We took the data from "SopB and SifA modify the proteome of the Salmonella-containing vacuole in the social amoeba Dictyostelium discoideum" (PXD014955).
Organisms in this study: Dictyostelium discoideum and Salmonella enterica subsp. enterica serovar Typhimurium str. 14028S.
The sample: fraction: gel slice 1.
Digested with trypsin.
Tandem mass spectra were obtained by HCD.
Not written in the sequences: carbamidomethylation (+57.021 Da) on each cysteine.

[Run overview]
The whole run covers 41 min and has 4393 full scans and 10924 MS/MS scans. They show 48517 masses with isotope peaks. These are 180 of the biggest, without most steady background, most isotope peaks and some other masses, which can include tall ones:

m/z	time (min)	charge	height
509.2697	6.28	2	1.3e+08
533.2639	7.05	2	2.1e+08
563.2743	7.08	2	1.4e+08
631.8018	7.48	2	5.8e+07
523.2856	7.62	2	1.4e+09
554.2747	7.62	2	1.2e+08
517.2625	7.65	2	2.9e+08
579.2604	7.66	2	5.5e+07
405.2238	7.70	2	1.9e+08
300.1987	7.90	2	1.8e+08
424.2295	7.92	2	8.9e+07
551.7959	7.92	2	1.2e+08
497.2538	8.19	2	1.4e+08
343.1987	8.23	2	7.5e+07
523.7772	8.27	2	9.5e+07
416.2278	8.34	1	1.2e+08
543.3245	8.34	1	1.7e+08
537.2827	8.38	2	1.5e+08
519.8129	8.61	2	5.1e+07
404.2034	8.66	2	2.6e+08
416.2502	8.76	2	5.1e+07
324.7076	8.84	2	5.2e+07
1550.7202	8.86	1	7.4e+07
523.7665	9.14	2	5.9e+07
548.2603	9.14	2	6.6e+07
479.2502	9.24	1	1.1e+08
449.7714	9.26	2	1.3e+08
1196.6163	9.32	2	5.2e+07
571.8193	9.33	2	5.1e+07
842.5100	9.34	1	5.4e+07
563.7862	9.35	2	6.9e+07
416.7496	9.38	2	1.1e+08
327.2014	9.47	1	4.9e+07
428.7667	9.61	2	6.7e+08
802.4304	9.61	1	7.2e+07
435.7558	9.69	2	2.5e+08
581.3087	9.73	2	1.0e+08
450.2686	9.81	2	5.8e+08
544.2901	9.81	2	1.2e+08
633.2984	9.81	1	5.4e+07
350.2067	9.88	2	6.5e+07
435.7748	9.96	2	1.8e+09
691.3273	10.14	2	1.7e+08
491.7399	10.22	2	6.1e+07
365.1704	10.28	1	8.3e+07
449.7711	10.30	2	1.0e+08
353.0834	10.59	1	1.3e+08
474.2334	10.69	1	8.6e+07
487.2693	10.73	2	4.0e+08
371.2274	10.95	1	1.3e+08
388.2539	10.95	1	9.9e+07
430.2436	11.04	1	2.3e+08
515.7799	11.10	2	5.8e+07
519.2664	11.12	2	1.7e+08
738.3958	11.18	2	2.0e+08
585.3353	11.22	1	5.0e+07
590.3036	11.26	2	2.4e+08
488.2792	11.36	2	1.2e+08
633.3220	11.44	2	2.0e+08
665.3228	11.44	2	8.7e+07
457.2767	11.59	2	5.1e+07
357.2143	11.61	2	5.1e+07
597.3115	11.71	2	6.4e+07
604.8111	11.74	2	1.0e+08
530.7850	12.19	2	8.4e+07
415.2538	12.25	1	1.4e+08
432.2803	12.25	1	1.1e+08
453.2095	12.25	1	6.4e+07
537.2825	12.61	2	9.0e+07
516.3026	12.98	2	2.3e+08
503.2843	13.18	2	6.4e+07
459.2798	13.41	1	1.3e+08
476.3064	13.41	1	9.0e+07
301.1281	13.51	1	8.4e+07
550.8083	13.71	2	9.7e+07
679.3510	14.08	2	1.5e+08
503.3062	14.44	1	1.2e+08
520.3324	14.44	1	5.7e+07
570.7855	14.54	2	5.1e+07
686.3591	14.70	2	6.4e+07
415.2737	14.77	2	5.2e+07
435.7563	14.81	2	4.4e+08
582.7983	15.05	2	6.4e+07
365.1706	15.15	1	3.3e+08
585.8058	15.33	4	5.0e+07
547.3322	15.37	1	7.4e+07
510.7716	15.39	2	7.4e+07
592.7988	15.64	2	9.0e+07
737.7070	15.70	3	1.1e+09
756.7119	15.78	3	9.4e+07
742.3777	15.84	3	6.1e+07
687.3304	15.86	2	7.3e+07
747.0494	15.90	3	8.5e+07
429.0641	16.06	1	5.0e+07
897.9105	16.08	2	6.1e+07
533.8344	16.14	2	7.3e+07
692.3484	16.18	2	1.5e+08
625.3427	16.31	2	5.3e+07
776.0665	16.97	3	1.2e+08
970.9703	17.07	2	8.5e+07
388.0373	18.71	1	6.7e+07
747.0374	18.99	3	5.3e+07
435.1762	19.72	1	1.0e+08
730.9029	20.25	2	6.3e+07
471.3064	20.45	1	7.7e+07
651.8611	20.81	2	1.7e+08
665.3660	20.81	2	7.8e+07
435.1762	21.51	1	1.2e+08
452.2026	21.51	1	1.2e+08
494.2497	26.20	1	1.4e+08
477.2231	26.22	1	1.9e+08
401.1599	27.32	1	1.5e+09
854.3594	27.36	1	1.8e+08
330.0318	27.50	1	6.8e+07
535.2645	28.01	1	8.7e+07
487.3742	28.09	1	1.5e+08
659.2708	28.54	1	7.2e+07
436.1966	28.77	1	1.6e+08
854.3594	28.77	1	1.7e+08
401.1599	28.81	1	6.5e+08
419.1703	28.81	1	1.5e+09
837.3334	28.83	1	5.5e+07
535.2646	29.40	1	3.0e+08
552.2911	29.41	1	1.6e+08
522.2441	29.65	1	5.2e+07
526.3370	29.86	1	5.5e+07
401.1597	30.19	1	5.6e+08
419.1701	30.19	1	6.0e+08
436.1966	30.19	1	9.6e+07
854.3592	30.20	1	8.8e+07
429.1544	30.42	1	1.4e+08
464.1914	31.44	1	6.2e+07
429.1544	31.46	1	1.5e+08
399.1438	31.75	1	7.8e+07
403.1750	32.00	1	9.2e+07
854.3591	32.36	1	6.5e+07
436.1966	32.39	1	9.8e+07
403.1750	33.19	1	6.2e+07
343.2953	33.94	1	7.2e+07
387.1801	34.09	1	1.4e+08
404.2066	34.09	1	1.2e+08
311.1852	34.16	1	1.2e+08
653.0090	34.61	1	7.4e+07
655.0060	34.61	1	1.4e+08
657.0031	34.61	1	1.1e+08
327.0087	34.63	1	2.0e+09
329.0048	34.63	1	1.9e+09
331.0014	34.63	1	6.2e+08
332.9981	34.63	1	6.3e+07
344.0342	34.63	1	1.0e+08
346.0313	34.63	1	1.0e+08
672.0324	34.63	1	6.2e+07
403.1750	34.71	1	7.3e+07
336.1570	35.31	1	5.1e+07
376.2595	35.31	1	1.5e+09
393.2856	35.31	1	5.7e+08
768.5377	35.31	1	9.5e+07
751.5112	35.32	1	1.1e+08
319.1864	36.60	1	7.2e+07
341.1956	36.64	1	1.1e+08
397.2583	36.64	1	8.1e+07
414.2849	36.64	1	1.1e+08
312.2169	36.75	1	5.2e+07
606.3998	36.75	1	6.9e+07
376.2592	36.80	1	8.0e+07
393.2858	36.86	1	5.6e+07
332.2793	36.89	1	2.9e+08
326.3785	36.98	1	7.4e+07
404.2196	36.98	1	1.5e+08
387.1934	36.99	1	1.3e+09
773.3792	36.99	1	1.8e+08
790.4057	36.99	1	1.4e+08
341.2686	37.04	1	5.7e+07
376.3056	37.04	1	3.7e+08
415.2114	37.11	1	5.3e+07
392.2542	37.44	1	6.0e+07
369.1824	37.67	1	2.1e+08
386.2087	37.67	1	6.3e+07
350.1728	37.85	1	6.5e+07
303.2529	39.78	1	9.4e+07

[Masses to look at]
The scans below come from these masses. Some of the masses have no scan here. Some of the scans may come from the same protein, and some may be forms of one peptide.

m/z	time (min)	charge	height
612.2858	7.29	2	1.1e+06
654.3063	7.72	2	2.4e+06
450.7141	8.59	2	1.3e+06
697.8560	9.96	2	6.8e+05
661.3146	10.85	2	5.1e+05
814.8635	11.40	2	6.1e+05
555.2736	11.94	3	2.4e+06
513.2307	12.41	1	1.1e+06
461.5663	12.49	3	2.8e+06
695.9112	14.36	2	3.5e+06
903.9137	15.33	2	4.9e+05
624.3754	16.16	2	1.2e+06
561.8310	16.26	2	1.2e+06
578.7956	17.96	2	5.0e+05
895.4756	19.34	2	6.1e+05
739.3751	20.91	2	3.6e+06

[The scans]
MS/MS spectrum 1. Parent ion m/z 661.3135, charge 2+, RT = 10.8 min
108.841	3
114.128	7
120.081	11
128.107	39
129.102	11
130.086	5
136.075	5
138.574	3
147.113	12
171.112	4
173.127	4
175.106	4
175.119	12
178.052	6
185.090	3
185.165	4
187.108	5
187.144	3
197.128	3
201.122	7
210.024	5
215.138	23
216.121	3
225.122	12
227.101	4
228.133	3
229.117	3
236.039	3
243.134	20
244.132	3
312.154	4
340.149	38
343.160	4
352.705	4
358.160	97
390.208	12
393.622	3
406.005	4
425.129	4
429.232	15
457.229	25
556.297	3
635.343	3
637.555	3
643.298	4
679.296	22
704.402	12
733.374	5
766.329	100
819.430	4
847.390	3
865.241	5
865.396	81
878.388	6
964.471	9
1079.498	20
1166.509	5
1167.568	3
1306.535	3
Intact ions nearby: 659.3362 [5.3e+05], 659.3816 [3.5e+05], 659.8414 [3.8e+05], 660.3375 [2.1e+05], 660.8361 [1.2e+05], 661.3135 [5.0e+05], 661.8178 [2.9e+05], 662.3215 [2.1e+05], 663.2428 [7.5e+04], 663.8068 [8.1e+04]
Candidates, best first:
* (ac)-ISDVVSSSDASGR: good
From: WD40 repeat-containing protein (DDB_G0293070, Q54CB5)
Ion assignments: y8+ 766.329, b3+ 358.160, y9+ 865.396, a1+ 128.107, y7++ 340.149, b4+ 457.229, a2+ 215.138, y7+ 679.296, y11+ 1079.498, b2+ 243.134, a4+ 429.232, y4+ 390.208, b2-H2O+ 225.122, y1+ 175.119, y10+ 964.471, y12+ 1166.509, int(VS) 187.108, b5+ 556.297, y9-H2O+ 847.390

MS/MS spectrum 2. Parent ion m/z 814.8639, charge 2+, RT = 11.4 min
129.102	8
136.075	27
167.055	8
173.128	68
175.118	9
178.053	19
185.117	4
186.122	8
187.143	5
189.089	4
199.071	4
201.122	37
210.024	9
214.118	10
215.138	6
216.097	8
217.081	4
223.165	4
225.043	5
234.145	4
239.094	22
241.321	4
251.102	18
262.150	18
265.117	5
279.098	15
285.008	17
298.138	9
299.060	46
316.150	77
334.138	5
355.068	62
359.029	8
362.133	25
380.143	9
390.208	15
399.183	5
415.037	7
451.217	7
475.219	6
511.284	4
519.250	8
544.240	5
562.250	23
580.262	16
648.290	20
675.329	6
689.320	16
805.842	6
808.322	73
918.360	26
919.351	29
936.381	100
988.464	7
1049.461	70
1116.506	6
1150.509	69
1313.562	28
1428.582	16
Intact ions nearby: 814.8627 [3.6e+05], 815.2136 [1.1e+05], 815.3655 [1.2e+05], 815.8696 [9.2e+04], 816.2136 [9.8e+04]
Candidates, best first:
* SLDYTIQCEEQSR: firm
From: ABC transporter A family member 9 (abcA9, Q54DT1)
Ion assignments: y7+ 936.381, b3+ 316.150, y6+ 808.322, y8+ 1049.461, y9+ 1150.509, a2+ 173.128, b2+ 201.122, y7-NH3+ 919.351, y10+ 1313.562, imm. Y 136.075, int(DYT-H2O) 362.133, b5-H2O+ 562.250, y5+ 648.290, y2+ 262.150, int(DY-CO) 251.102, b5+ 580.262, y3+ 390.208, int(DY) 279.098, b3-H2O+ 298.138, int(DYT) 380.143, y1+ 175.118, int(QS) 216.097, y4+ 519.250, b6-H2O+ 675.329, int(TI) 215.138, int(YT) 265.117, int(TI-CO) 187.143

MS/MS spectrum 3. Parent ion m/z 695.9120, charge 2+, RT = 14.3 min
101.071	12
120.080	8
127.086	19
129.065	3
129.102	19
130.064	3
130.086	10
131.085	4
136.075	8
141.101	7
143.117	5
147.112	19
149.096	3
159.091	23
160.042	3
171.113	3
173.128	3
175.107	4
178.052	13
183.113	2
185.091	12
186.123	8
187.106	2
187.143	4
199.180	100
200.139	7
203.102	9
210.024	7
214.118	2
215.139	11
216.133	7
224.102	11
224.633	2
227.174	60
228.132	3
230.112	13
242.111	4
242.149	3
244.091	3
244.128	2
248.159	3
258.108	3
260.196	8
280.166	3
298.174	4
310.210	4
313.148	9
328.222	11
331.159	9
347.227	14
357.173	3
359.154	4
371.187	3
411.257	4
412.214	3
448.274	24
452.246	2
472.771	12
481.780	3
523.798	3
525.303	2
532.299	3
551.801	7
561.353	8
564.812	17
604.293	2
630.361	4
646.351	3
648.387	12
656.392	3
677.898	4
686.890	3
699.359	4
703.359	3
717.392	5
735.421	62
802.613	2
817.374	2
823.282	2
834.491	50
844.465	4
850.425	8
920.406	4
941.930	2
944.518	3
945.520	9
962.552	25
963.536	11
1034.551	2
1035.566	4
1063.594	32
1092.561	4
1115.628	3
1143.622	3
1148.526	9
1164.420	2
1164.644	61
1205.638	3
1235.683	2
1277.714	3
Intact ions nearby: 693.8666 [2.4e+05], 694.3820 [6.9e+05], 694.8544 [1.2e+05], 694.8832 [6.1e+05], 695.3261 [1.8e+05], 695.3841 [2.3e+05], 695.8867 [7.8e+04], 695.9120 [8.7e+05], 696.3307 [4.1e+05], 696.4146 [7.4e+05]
Candidates, best first:
* ILTTQVSSITSLK: firm
From: WD40 repeat-containing protein (DDB_G0293070, Q54CB5)
Ion assignments: a2+ 199.180, y7+ 735.421, y11+ 1164.644, b2+ 227.174, y8+ 834.491, y10+ 1063.594, y9+ 962.552, y4+ 448.274, y1+ 147.112, y1-H2O+ 129.102, y3+ 347.227, int(TQ) 230.112, int(TT-H2O) 185.091, y9-H2O++ 472.771, imm. Q 101.071, y6+ 648.387, int(LT) 215.139, b3+ 328.222, y1-NH3+ 130.086, int(TTQ) 331.159, int(TT) 203.102, int(TTQ-H2O) 313.148, y9-NH3+ 945.520, y2+ 260.196, y5+ 561.353, int(QV-CO) 200.139, y12-H2O++ 630.361, int(TT-CO) 175.107, b4-H2O+ 411.257, b3-H2O+ 310.210, int(LT-CO) 187.143, int(QV) 228.132, y10++ 532.299, y12+ 1277.714, b6+ 656.392, y9++ 481.780, int(VS) 187.106

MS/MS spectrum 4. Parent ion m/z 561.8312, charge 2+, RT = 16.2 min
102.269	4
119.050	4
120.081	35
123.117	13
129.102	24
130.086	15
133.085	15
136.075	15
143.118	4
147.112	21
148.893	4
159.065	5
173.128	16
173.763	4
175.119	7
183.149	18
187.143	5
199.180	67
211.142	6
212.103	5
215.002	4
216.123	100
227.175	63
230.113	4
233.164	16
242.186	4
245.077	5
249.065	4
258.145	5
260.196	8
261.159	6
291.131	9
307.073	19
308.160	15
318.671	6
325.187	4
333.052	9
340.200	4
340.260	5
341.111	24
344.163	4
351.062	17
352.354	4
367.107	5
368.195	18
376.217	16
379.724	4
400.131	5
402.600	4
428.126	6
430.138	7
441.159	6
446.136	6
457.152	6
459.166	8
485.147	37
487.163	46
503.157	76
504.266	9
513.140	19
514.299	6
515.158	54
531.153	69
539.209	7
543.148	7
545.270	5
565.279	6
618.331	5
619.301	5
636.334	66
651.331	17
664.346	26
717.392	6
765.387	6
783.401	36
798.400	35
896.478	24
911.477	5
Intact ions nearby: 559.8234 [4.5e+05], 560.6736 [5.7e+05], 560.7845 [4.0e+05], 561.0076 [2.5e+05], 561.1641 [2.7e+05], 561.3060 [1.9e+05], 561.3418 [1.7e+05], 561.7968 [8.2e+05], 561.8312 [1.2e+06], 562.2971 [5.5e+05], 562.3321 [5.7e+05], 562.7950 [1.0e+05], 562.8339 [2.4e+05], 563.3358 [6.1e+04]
Candidates, best first:
* LLIFPYTQK: fair
From: Protein YIF1 (DDB_G0278709, Q54XV4), if the peptide is right
Ion assignments: a2+ 199.180, y5+ 636.334, b2+ 227.175, y6+ 783.401, imm. F 120.081, y1-H2O+ 129.102, y7+ 896.478, y1+ 147.112, y3+ 376.217, imm. Y 136.075, y1-NH3+ 130.086, y6-H2O+ 765.387, y5++ 318.671, y5-NH3+ 619.301, b3+ 340.260, y2-NH3+ 258.145

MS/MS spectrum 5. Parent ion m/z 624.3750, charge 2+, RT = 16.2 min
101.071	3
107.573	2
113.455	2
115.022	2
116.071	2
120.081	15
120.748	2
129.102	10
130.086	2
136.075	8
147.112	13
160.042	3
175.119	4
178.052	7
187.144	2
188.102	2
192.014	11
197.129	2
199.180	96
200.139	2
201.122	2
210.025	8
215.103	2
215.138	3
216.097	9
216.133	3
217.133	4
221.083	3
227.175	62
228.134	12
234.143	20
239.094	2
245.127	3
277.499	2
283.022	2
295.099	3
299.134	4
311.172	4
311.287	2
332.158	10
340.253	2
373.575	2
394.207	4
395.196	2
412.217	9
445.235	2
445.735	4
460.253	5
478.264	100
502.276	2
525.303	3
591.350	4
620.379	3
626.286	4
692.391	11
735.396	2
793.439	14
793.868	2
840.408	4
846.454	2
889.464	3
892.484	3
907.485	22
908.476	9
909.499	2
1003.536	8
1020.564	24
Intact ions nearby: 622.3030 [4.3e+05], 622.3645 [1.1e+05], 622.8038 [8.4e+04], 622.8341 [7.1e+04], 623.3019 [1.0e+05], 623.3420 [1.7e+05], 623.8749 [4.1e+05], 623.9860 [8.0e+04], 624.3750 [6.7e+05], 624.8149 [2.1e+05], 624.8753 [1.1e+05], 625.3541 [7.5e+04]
Candidates, best first: no reliable match

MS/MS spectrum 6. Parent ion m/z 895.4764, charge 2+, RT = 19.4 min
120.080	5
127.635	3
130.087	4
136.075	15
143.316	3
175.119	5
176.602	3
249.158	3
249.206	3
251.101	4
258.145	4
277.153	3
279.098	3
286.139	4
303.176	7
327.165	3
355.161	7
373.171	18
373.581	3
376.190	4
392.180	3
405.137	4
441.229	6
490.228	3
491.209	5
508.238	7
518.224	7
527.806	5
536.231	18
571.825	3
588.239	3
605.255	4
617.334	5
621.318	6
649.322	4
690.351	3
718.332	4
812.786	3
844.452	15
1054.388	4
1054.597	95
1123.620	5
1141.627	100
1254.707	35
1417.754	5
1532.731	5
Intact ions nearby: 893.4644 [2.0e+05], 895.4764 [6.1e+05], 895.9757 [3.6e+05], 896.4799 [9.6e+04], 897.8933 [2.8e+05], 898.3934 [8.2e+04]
Candidates, best first:
* SGLDYLSPINLNSIQR: firm
From: TSET complex member tstE (tstE, Q54YB3)
Ion assignments: y10+ 1141.627, y9+ 1054.597, y11+ 1254.707, b4+ 373.171, b5+ 536.231, imm. Y 136.075, y7+ 844.452, y2+ 303.176, b5-H2O+ 518.224, a5+ 508.238, b4-H2O+ 355.161, a6+ 621.318, y5+ 617.334, y1+ 175.119, y12+ 1417.754, y10-H2O+ 1123.620, y9++ 527.806, int(DY-CO) 251.101, b6+ 649.322, int(GLD) 286.139, b7-H2O+ 718.332, b3+ 258.145, int(DY) 279.098, int(YL-CO) 249.158, int(LDY) 392.180, int(YL) 277.153

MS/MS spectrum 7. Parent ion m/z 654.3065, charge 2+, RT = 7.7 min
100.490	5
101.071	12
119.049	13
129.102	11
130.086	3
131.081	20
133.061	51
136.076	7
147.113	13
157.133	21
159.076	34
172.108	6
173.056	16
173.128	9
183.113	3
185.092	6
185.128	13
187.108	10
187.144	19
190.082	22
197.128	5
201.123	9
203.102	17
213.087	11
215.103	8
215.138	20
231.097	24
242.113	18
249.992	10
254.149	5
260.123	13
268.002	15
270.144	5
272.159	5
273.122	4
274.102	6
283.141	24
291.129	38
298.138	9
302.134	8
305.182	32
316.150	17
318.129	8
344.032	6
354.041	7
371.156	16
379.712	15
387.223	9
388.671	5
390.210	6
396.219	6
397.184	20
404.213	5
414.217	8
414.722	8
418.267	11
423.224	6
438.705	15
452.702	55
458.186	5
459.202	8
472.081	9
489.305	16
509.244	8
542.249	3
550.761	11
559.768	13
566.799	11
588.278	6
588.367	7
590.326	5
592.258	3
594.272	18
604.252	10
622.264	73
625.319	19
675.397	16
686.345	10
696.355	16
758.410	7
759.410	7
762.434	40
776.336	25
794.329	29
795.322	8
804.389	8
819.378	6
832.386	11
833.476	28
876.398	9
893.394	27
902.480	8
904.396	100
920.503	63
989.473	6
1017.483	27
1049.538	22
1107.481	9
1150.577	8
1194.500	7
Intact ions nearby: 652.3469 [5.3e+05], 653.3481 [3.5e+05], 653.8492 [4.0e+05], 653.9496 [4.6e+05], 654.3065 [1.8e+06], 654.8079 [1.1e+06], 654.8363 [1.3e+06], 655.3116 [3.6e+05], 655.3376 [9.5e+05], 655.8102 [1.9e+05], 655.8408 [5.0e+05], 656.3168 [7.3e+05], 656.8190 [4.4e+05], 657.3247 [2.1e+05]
Candidates, best first:
* ISDVVS(fo)SSDASGR: speculative
* ISDVVSS(fo)SDASGR: speculative
* ISDVVSSS(fo)DASGR: speculative
From: WD40 repeat-containing protein (DDB_G0293070, Q54CB5), if the peptide is right
Ion assignments under the best match: y8+ 794.329, y9+ 893.394, b3+ 316.150, b3-H2O+ 298.138, b2+ 201.123, y11+ 1107.481, a2+ 173.128, y12+ 1194.500, y4+ 390.210, b2-H2O+ 183.113, y6+ 592.258

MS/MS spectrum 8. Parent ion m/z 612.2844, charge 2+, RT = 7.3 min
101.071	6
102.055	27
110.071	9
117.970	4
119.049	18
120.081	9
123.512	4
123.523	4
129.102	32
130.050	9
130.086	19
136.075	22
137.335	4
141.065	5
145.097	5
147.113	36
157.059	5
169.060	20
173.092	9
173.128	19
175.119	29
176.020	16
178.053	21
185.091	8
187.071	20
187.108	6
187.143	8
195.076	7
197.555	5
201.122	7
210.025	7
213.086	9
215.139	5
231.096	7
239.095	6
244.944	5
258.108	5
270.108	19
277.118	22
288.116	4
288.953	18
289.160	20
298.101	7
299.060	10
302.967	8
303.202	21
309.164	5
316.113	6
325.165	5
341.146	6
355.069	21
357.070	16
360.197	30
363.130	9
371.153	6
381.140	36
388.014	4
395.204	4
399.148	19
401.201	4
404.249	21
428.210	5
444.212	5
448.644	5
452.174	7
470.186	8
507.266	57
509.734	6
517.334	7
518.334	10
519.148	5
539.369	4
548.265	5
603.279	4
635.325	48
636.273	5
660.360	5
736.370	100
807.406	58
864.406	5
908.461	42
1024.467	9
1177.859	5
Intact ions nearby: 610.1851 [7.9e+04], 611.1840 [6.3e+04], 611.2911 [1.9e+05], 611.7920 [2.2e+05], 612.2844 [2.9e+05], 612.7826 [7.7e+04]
Candidates, best first:
* EGETATQFANR: firm
From: Phospholipid/glycerol acyltransferase domain-containing protein (DDB_G0274969, Q554U0)
Ion assignments: y6+ 736.370, y7+ 807.406, y4+ 507.266, y5+ 635.325, y8+ 908.461, y3+ 360.197, y1+ 175.119, a1+ 102.055, b2-H2O+ 169.060, b2+ 187.071, y2+ 289.160, b4-H2O+ 399.148, int(ET-H2O) 213.086, int(TA) 173.092, imm. F 120.081, b5-H2O+ 470.186, int(ET) 231.096, b3-H2O+ 298.101, b3+ 316.113, imm. Q 101.071, int(TA-CO) 145.097, y7-H2O++ 395.204, precursor-H2O++ 603.279, a3+ 288.116

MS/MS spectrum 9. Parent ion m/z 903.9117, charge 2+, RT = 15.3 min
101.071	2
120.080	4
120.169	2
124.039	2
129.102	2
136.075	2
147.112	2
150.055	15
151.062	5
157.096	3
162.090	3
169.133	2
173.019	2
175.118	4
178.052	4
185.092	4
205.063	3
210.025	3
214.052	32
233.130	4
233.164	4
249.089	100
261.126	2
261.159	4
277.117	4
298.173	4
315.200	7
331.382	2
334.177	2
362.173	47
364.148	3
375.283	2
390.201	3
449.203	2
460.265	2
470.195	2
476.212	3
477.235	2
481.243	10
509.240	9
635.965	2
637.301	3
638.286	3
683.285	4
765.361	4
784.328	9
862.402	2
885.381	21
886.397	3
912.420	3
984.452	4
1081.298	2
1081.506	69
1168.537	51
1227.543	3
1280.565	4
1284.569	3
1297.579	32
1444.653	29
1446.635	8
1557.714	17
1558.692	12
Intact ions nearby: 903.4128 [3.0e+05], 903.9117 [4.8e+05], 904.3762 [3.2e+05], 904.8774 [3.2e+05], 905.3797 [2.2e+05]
Candidates, best first:
* TM(ox)IFESPVTTCSFNR at M+1: firm
From: WD40 repeat-containing protein (DDB_G0293070, Q54CB5)
Ion assignments: b2+ 249.089, y9+ 1081.506, y10+ 1168.537, b3+ 362.173, y11+ 1297.579, y12+ 1444.653, y7+ 885.381, a4+ 481.243, b4+ 509.240, imm. F 120.080, y5+ 683.285, b3-CH4SO+ 298.173, int(FE) 277.117, y8+ 984.452, int(IF) 261.159, y1+ 175.118, b2-CH4SO+ 185.092, int(M(ox)I-CO) 233.130, int(IF-CO) 233.164, int(IFE) 390.201, int(FES) 364.148, b5+ 638.286, int(IFES) 477.235, a3+ 334.177, int(M(ox)I) 261.126

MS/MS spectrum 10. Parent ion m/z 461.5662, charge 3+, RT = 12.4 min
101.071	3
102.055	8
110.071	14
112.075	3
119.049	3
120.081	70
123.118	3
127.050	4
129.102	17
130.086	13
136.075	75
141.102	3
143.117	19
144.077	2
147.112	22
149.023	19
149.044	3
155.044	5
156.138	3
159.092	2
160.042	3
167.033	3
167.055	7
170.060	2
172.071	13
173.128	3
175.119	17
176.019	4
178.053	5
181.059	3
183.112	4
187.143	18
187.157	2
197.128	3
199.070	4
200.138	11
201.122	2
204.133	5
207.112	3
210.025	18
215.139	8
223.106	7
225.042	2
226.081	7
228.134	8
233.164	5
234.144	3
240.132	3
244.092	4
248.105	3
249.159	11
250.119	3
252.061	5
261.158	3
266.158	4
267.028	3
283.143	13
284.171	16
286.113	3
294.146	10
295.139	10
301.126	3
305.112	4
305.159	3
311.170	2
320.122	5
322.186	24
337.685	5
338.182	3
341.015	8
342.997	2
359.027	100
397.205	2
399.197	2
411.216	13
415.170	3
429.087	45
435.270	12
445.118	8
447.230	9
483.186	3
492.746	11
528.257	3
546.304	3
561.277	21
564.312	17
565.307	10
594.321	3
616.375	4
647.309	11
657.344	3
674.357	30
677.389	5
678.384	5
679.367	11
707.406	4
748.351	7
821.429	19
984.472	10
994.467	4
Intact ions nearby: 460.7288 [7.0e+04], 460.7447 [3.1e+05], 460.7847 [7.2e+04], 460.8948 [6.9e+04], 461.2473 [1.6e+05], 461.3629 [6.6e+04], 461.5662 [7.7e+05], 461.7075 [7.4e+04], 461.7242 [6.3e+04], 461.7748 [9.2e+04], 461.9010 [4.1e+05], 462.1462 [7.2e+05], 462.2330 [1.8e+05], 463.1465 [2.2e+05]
Candidates, best first:
* NGNIYFLNYHK: firm
From: WD40 repeat-containing protein (DDB_G0293070, Q54CB5)
Ion assignments: imm. Y 136.075, imm. F 120.081, y5+ 674.357, y1+ 147.112, y4+ 561.277, y6+ 821.429, y1-H2O+ 129.102, y2+ 284.171, imm. H 110.071, y1-NH3+ 130.086, b2+ 172.071, y6++ 411.216, y7++ 492.746, y3+ 447.230, y5++ 337.685, b2-NH3+ 155.044, y2-H2O+ 266.158, b3+ 286.113, int(NYH) 415.170, y5-NH3+ 657.344, int(LNYH) 528.257, a2+ 144.077, b4+ 399.197

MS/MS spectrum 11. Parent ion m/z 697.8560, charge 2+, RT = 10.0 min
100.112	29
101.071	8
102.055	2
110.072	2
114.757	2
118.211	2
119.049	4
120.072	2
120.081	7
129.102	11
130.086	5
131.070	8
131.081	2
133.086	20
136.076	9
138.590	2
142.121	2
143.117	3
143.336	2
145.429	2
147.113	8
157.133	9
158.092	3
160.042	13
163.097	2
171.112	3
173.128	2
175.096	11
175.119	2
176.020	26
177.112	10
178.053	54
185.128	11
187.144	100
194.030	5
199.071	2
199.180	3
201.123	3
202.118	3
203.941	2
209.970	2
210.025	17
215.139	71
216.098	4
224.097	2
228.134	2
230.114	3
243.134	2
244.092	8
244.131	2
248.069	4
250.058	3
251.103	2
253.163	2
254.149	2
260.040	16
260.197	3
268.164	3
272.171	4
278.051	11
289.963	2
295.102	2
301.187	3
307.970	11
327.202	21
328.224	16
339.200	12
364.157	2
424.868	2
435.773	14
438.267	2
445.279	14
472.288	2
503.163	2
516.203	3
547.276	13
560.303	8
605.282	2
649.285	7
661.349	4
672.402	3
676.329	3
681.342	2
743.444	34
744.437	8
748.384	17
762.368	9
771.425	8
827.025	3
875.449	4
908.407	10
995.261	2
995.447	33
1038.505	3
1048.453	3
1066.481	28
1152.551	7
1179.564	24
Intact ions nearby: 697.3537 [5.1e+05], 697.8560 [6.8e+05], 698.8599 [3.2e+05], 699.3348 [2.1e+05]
Candidates, best first:
* TILASCSTDGQLK at M+1: firm
From: TSET complex member tstE (tstE, Q54YB3)
Ion assignments: a2+ 187.144, b2+ 215.139, y9+ 995.447, y10+ 1066.481, y11+ 1179.564, y7+ 748.384, b3+ 328.224, y4+ 445.279, y1-H2O+ 129.102, y8+ 908.407, imm. Q 101.071, y1+ 147.113, y5+ 560.303, y1-NH3+ 130.086, y6+ 661.349, y2+ 260.197

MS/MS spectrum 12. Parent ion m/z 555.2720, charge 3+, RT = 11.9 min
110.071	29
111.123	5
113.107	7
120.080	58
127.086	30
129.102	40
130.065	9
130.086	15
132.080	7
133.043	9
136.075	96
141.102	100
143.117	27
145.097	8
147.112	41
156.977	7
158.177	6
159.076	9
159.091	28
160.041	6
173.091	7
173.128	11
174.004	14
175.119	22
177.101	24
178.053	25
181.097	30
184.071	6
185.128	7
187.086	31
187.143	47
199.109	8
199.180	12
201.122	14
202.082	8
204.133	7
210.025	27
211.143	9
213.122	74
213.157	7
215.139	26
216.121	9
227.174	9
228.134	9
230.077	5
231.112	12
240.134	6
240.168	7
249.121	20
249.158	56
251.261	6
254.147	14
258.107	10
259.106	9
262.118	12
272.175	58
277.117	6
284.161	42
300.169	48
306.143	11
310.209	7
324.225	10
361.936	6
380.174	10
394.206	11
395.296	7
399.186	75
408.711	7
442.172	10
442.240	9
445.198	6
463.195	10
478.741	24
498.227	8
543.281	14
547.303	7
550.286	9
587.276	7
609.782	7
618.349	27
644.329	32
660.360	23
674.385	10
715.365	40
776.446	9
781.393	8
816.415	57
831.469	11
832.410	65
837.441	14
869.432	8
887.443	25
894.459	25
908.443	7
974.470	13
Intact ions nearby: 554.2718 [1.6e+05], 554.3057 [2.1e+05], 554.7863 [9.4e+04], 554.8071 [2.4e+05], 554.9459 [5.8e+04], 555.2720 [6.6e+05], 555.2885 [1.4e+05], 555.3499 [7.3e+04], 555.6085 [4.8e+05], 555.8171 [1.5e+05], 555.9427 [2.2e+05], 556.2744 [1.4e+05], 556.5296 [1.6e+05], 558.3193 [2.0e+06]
Candidates, best first:
* LWEFNSATATTSAHK: firm
From: WD40 repeat-containing protein (DDB_G0293070, Q54CB5)
Ion assignments: a2+ 272.175, imm. F 120.080, y8+ 816.415, b2+ 300.169, y1+ 147.112, y1-H2O+ 129.102, y7+ 715.365, y6+ 644.329, imm. H 110.071, imm. W 159.091, y9+ 887.443, y10-H2O++ 478.741, y1-NH3+ 130.086, y5+ 543.281, y10+ 974.470, int(WEF) 463.195, y4+ 442.240, y9-H2O+ 869.432, y8++ 408.711, y12-NH3++ 609.782

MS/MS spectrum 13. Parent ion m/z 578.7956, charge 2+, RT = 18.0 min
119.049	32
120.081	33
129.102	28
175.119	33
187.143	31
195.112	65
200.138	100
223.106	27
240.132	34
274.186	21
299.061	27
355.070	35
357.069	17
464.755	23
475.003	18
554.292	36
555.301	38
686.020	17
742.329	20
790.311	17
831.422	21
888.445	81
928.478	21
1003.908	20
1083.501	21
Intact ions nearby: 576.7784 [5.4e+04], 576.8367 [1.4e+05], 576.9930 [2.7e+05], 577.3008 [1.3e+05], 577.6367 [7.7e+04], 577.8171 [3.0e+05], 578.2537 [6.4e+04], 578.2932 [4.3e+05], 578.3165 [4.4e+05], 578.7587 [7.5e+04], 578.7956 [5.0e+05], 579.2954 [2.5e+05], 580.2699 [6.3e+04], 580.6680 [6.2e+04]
Candidates, best first: not identified

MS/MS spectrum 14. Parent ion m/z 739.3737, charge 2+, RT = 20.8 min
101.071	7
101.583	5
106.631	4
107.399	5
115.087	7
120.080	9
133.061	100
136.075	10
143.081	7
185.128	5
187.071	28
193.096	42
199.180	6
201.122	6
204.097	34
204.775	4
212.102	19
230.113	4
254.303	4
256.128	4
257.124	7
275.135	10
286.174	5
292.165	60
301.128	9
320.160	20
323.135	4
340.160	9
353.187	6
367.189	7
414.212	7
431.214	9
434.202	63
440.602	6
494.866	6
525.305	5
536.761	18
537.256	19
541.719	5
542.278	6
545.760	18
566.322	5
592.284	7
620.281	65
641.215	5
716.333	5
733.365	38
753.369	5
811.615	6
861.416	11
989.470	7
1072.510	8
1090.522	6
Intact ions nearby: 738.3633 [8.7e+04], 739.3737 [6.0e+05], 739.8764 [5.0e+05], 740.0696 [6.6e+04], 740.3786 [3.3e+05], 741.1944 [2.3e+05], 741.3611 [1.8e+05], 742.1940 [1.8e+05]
Candidates, best first: no confident match

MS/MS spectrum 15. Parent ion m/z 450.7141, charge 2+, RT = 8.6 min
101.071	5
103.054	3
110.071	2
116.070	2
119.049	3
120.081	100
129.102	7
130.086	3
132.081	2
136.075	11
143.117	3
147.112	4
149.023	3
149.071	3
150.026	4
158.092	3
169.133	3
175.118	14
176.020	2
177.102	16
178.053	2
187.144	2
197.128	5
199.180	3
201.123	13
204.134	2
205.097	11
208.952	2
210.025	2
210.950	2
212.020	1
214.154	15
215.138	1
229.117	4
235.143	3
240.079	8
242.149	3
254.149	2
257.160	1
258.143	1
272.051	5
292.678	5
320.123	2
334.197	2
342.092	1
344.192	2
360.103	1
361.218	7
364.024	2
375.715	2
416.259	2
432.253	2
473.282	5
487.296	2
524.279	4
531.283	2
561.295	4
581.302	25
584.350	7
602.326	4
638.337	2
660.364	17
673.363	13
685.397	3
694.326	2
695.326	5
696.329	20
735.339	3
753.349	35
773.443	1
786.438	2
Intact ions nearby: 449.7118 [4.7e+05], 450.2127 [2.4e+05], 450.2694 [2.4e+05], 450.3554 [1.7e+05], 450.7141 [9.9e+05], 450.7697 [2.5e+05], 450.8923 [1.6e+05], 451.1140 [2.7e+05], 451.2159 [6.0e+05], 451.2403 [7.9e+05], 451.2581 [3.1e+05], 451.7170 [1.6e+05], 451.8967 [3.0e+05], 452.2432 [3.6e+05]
Candidates, best first:
* FGDGYSVR: firm
From: ABC transporter A family member 9 (abcA9, Q54DT1) (or a close relative)
Ion assignments: imm. F 120.081, y7+ 753.349, y5+ 581.302, y6+ 696.329, a2+ 177.102, y1+ 175.118, b2+ 205.097, imm. Y 136.075, y3+ 361.218, y4+ 524.279, y7-H2O+ 735.339, y1-NH3+ 158.092, b3+ 320.123, y3-NH3+ 344.192, y2-NH3+ 257.160

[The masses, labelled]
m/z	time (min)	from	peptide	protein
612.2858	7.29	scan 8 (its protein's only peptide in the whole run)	EGETATQFANR	Phospholipid/glycerol acyltransferase domain-containing protein (Q554U0) (rests on one peptide)
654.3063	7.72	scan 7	ISDVVS(fo)SSDASGR (only a guess)	WD40 repeat-containing protein (Q54CB5), if the peptide is right
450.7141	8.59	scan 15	FGDGYSVR	abcA9 (or a close relative)
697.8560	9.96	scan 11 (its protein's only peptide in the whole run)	TILASCSTDGQLK at M+1	tstE (rests on one peptide)
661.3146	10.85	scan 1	(ac)-ISDVVSSSDASGR	WD40 repeat-containing protein (Q54CB5)
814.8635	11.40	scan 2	SLDYTIQCEEQSR	abcA9
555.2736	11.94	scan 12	LWEFNSATATTSAHK	WD40 repeat-containing protein (Q54CB5)
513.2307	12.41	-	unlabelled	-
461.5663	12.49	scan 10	NGNIYFLNYHK	WD40 repeat-containing protein (Q54CB5)
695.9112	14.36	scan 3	ILTTQVSSITSLK	WD40 repeat-containing protein (Q54CB5)
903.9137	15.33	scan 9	TM(ox)IFESPVTTCSFNR at M+1	WD40 repeat-containing protein (Q54CB5)
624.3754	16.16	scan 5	unlabelled	-
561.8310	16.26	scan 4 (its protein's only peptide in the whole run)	LLIFPYTQK (uncertain)	Protein YIF1 (Q54XV4), if the peptide is right (rests on one peptide)
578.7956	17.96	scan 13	unlabelled	-
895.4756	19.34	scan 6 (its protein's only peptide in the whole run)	SGLDYLSPINLNSIQR	tstE (rests on one peptide)
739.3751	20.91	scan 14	unlabelled	-

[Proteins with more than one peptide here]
- Scans 1, 3, 9, 10 and 12: 5 peptides of WD40 repeat-containing protein (DDB_G0293070, Q54CB5). These scans cover residues 2042-2054, 2131-2145, 2182-2196, 2356-2368 and 2420-2430 of its 2430 residues. Scan 7 may belong here too.
- Scans 2 and 15: 2 peptides of ABC transporter A family member 9 (abcA9, Q54DT1). These scans cover residues 172-184 and 753-760 of its 845 residues. 1 of the peptides could also come from a close relative.
- Scans 6 and 11: 2 peptides of TSET complex member tstE (tstE, Q54YB3). These scans cover residues 360-372 and 1143-1158 of its 1340 residues.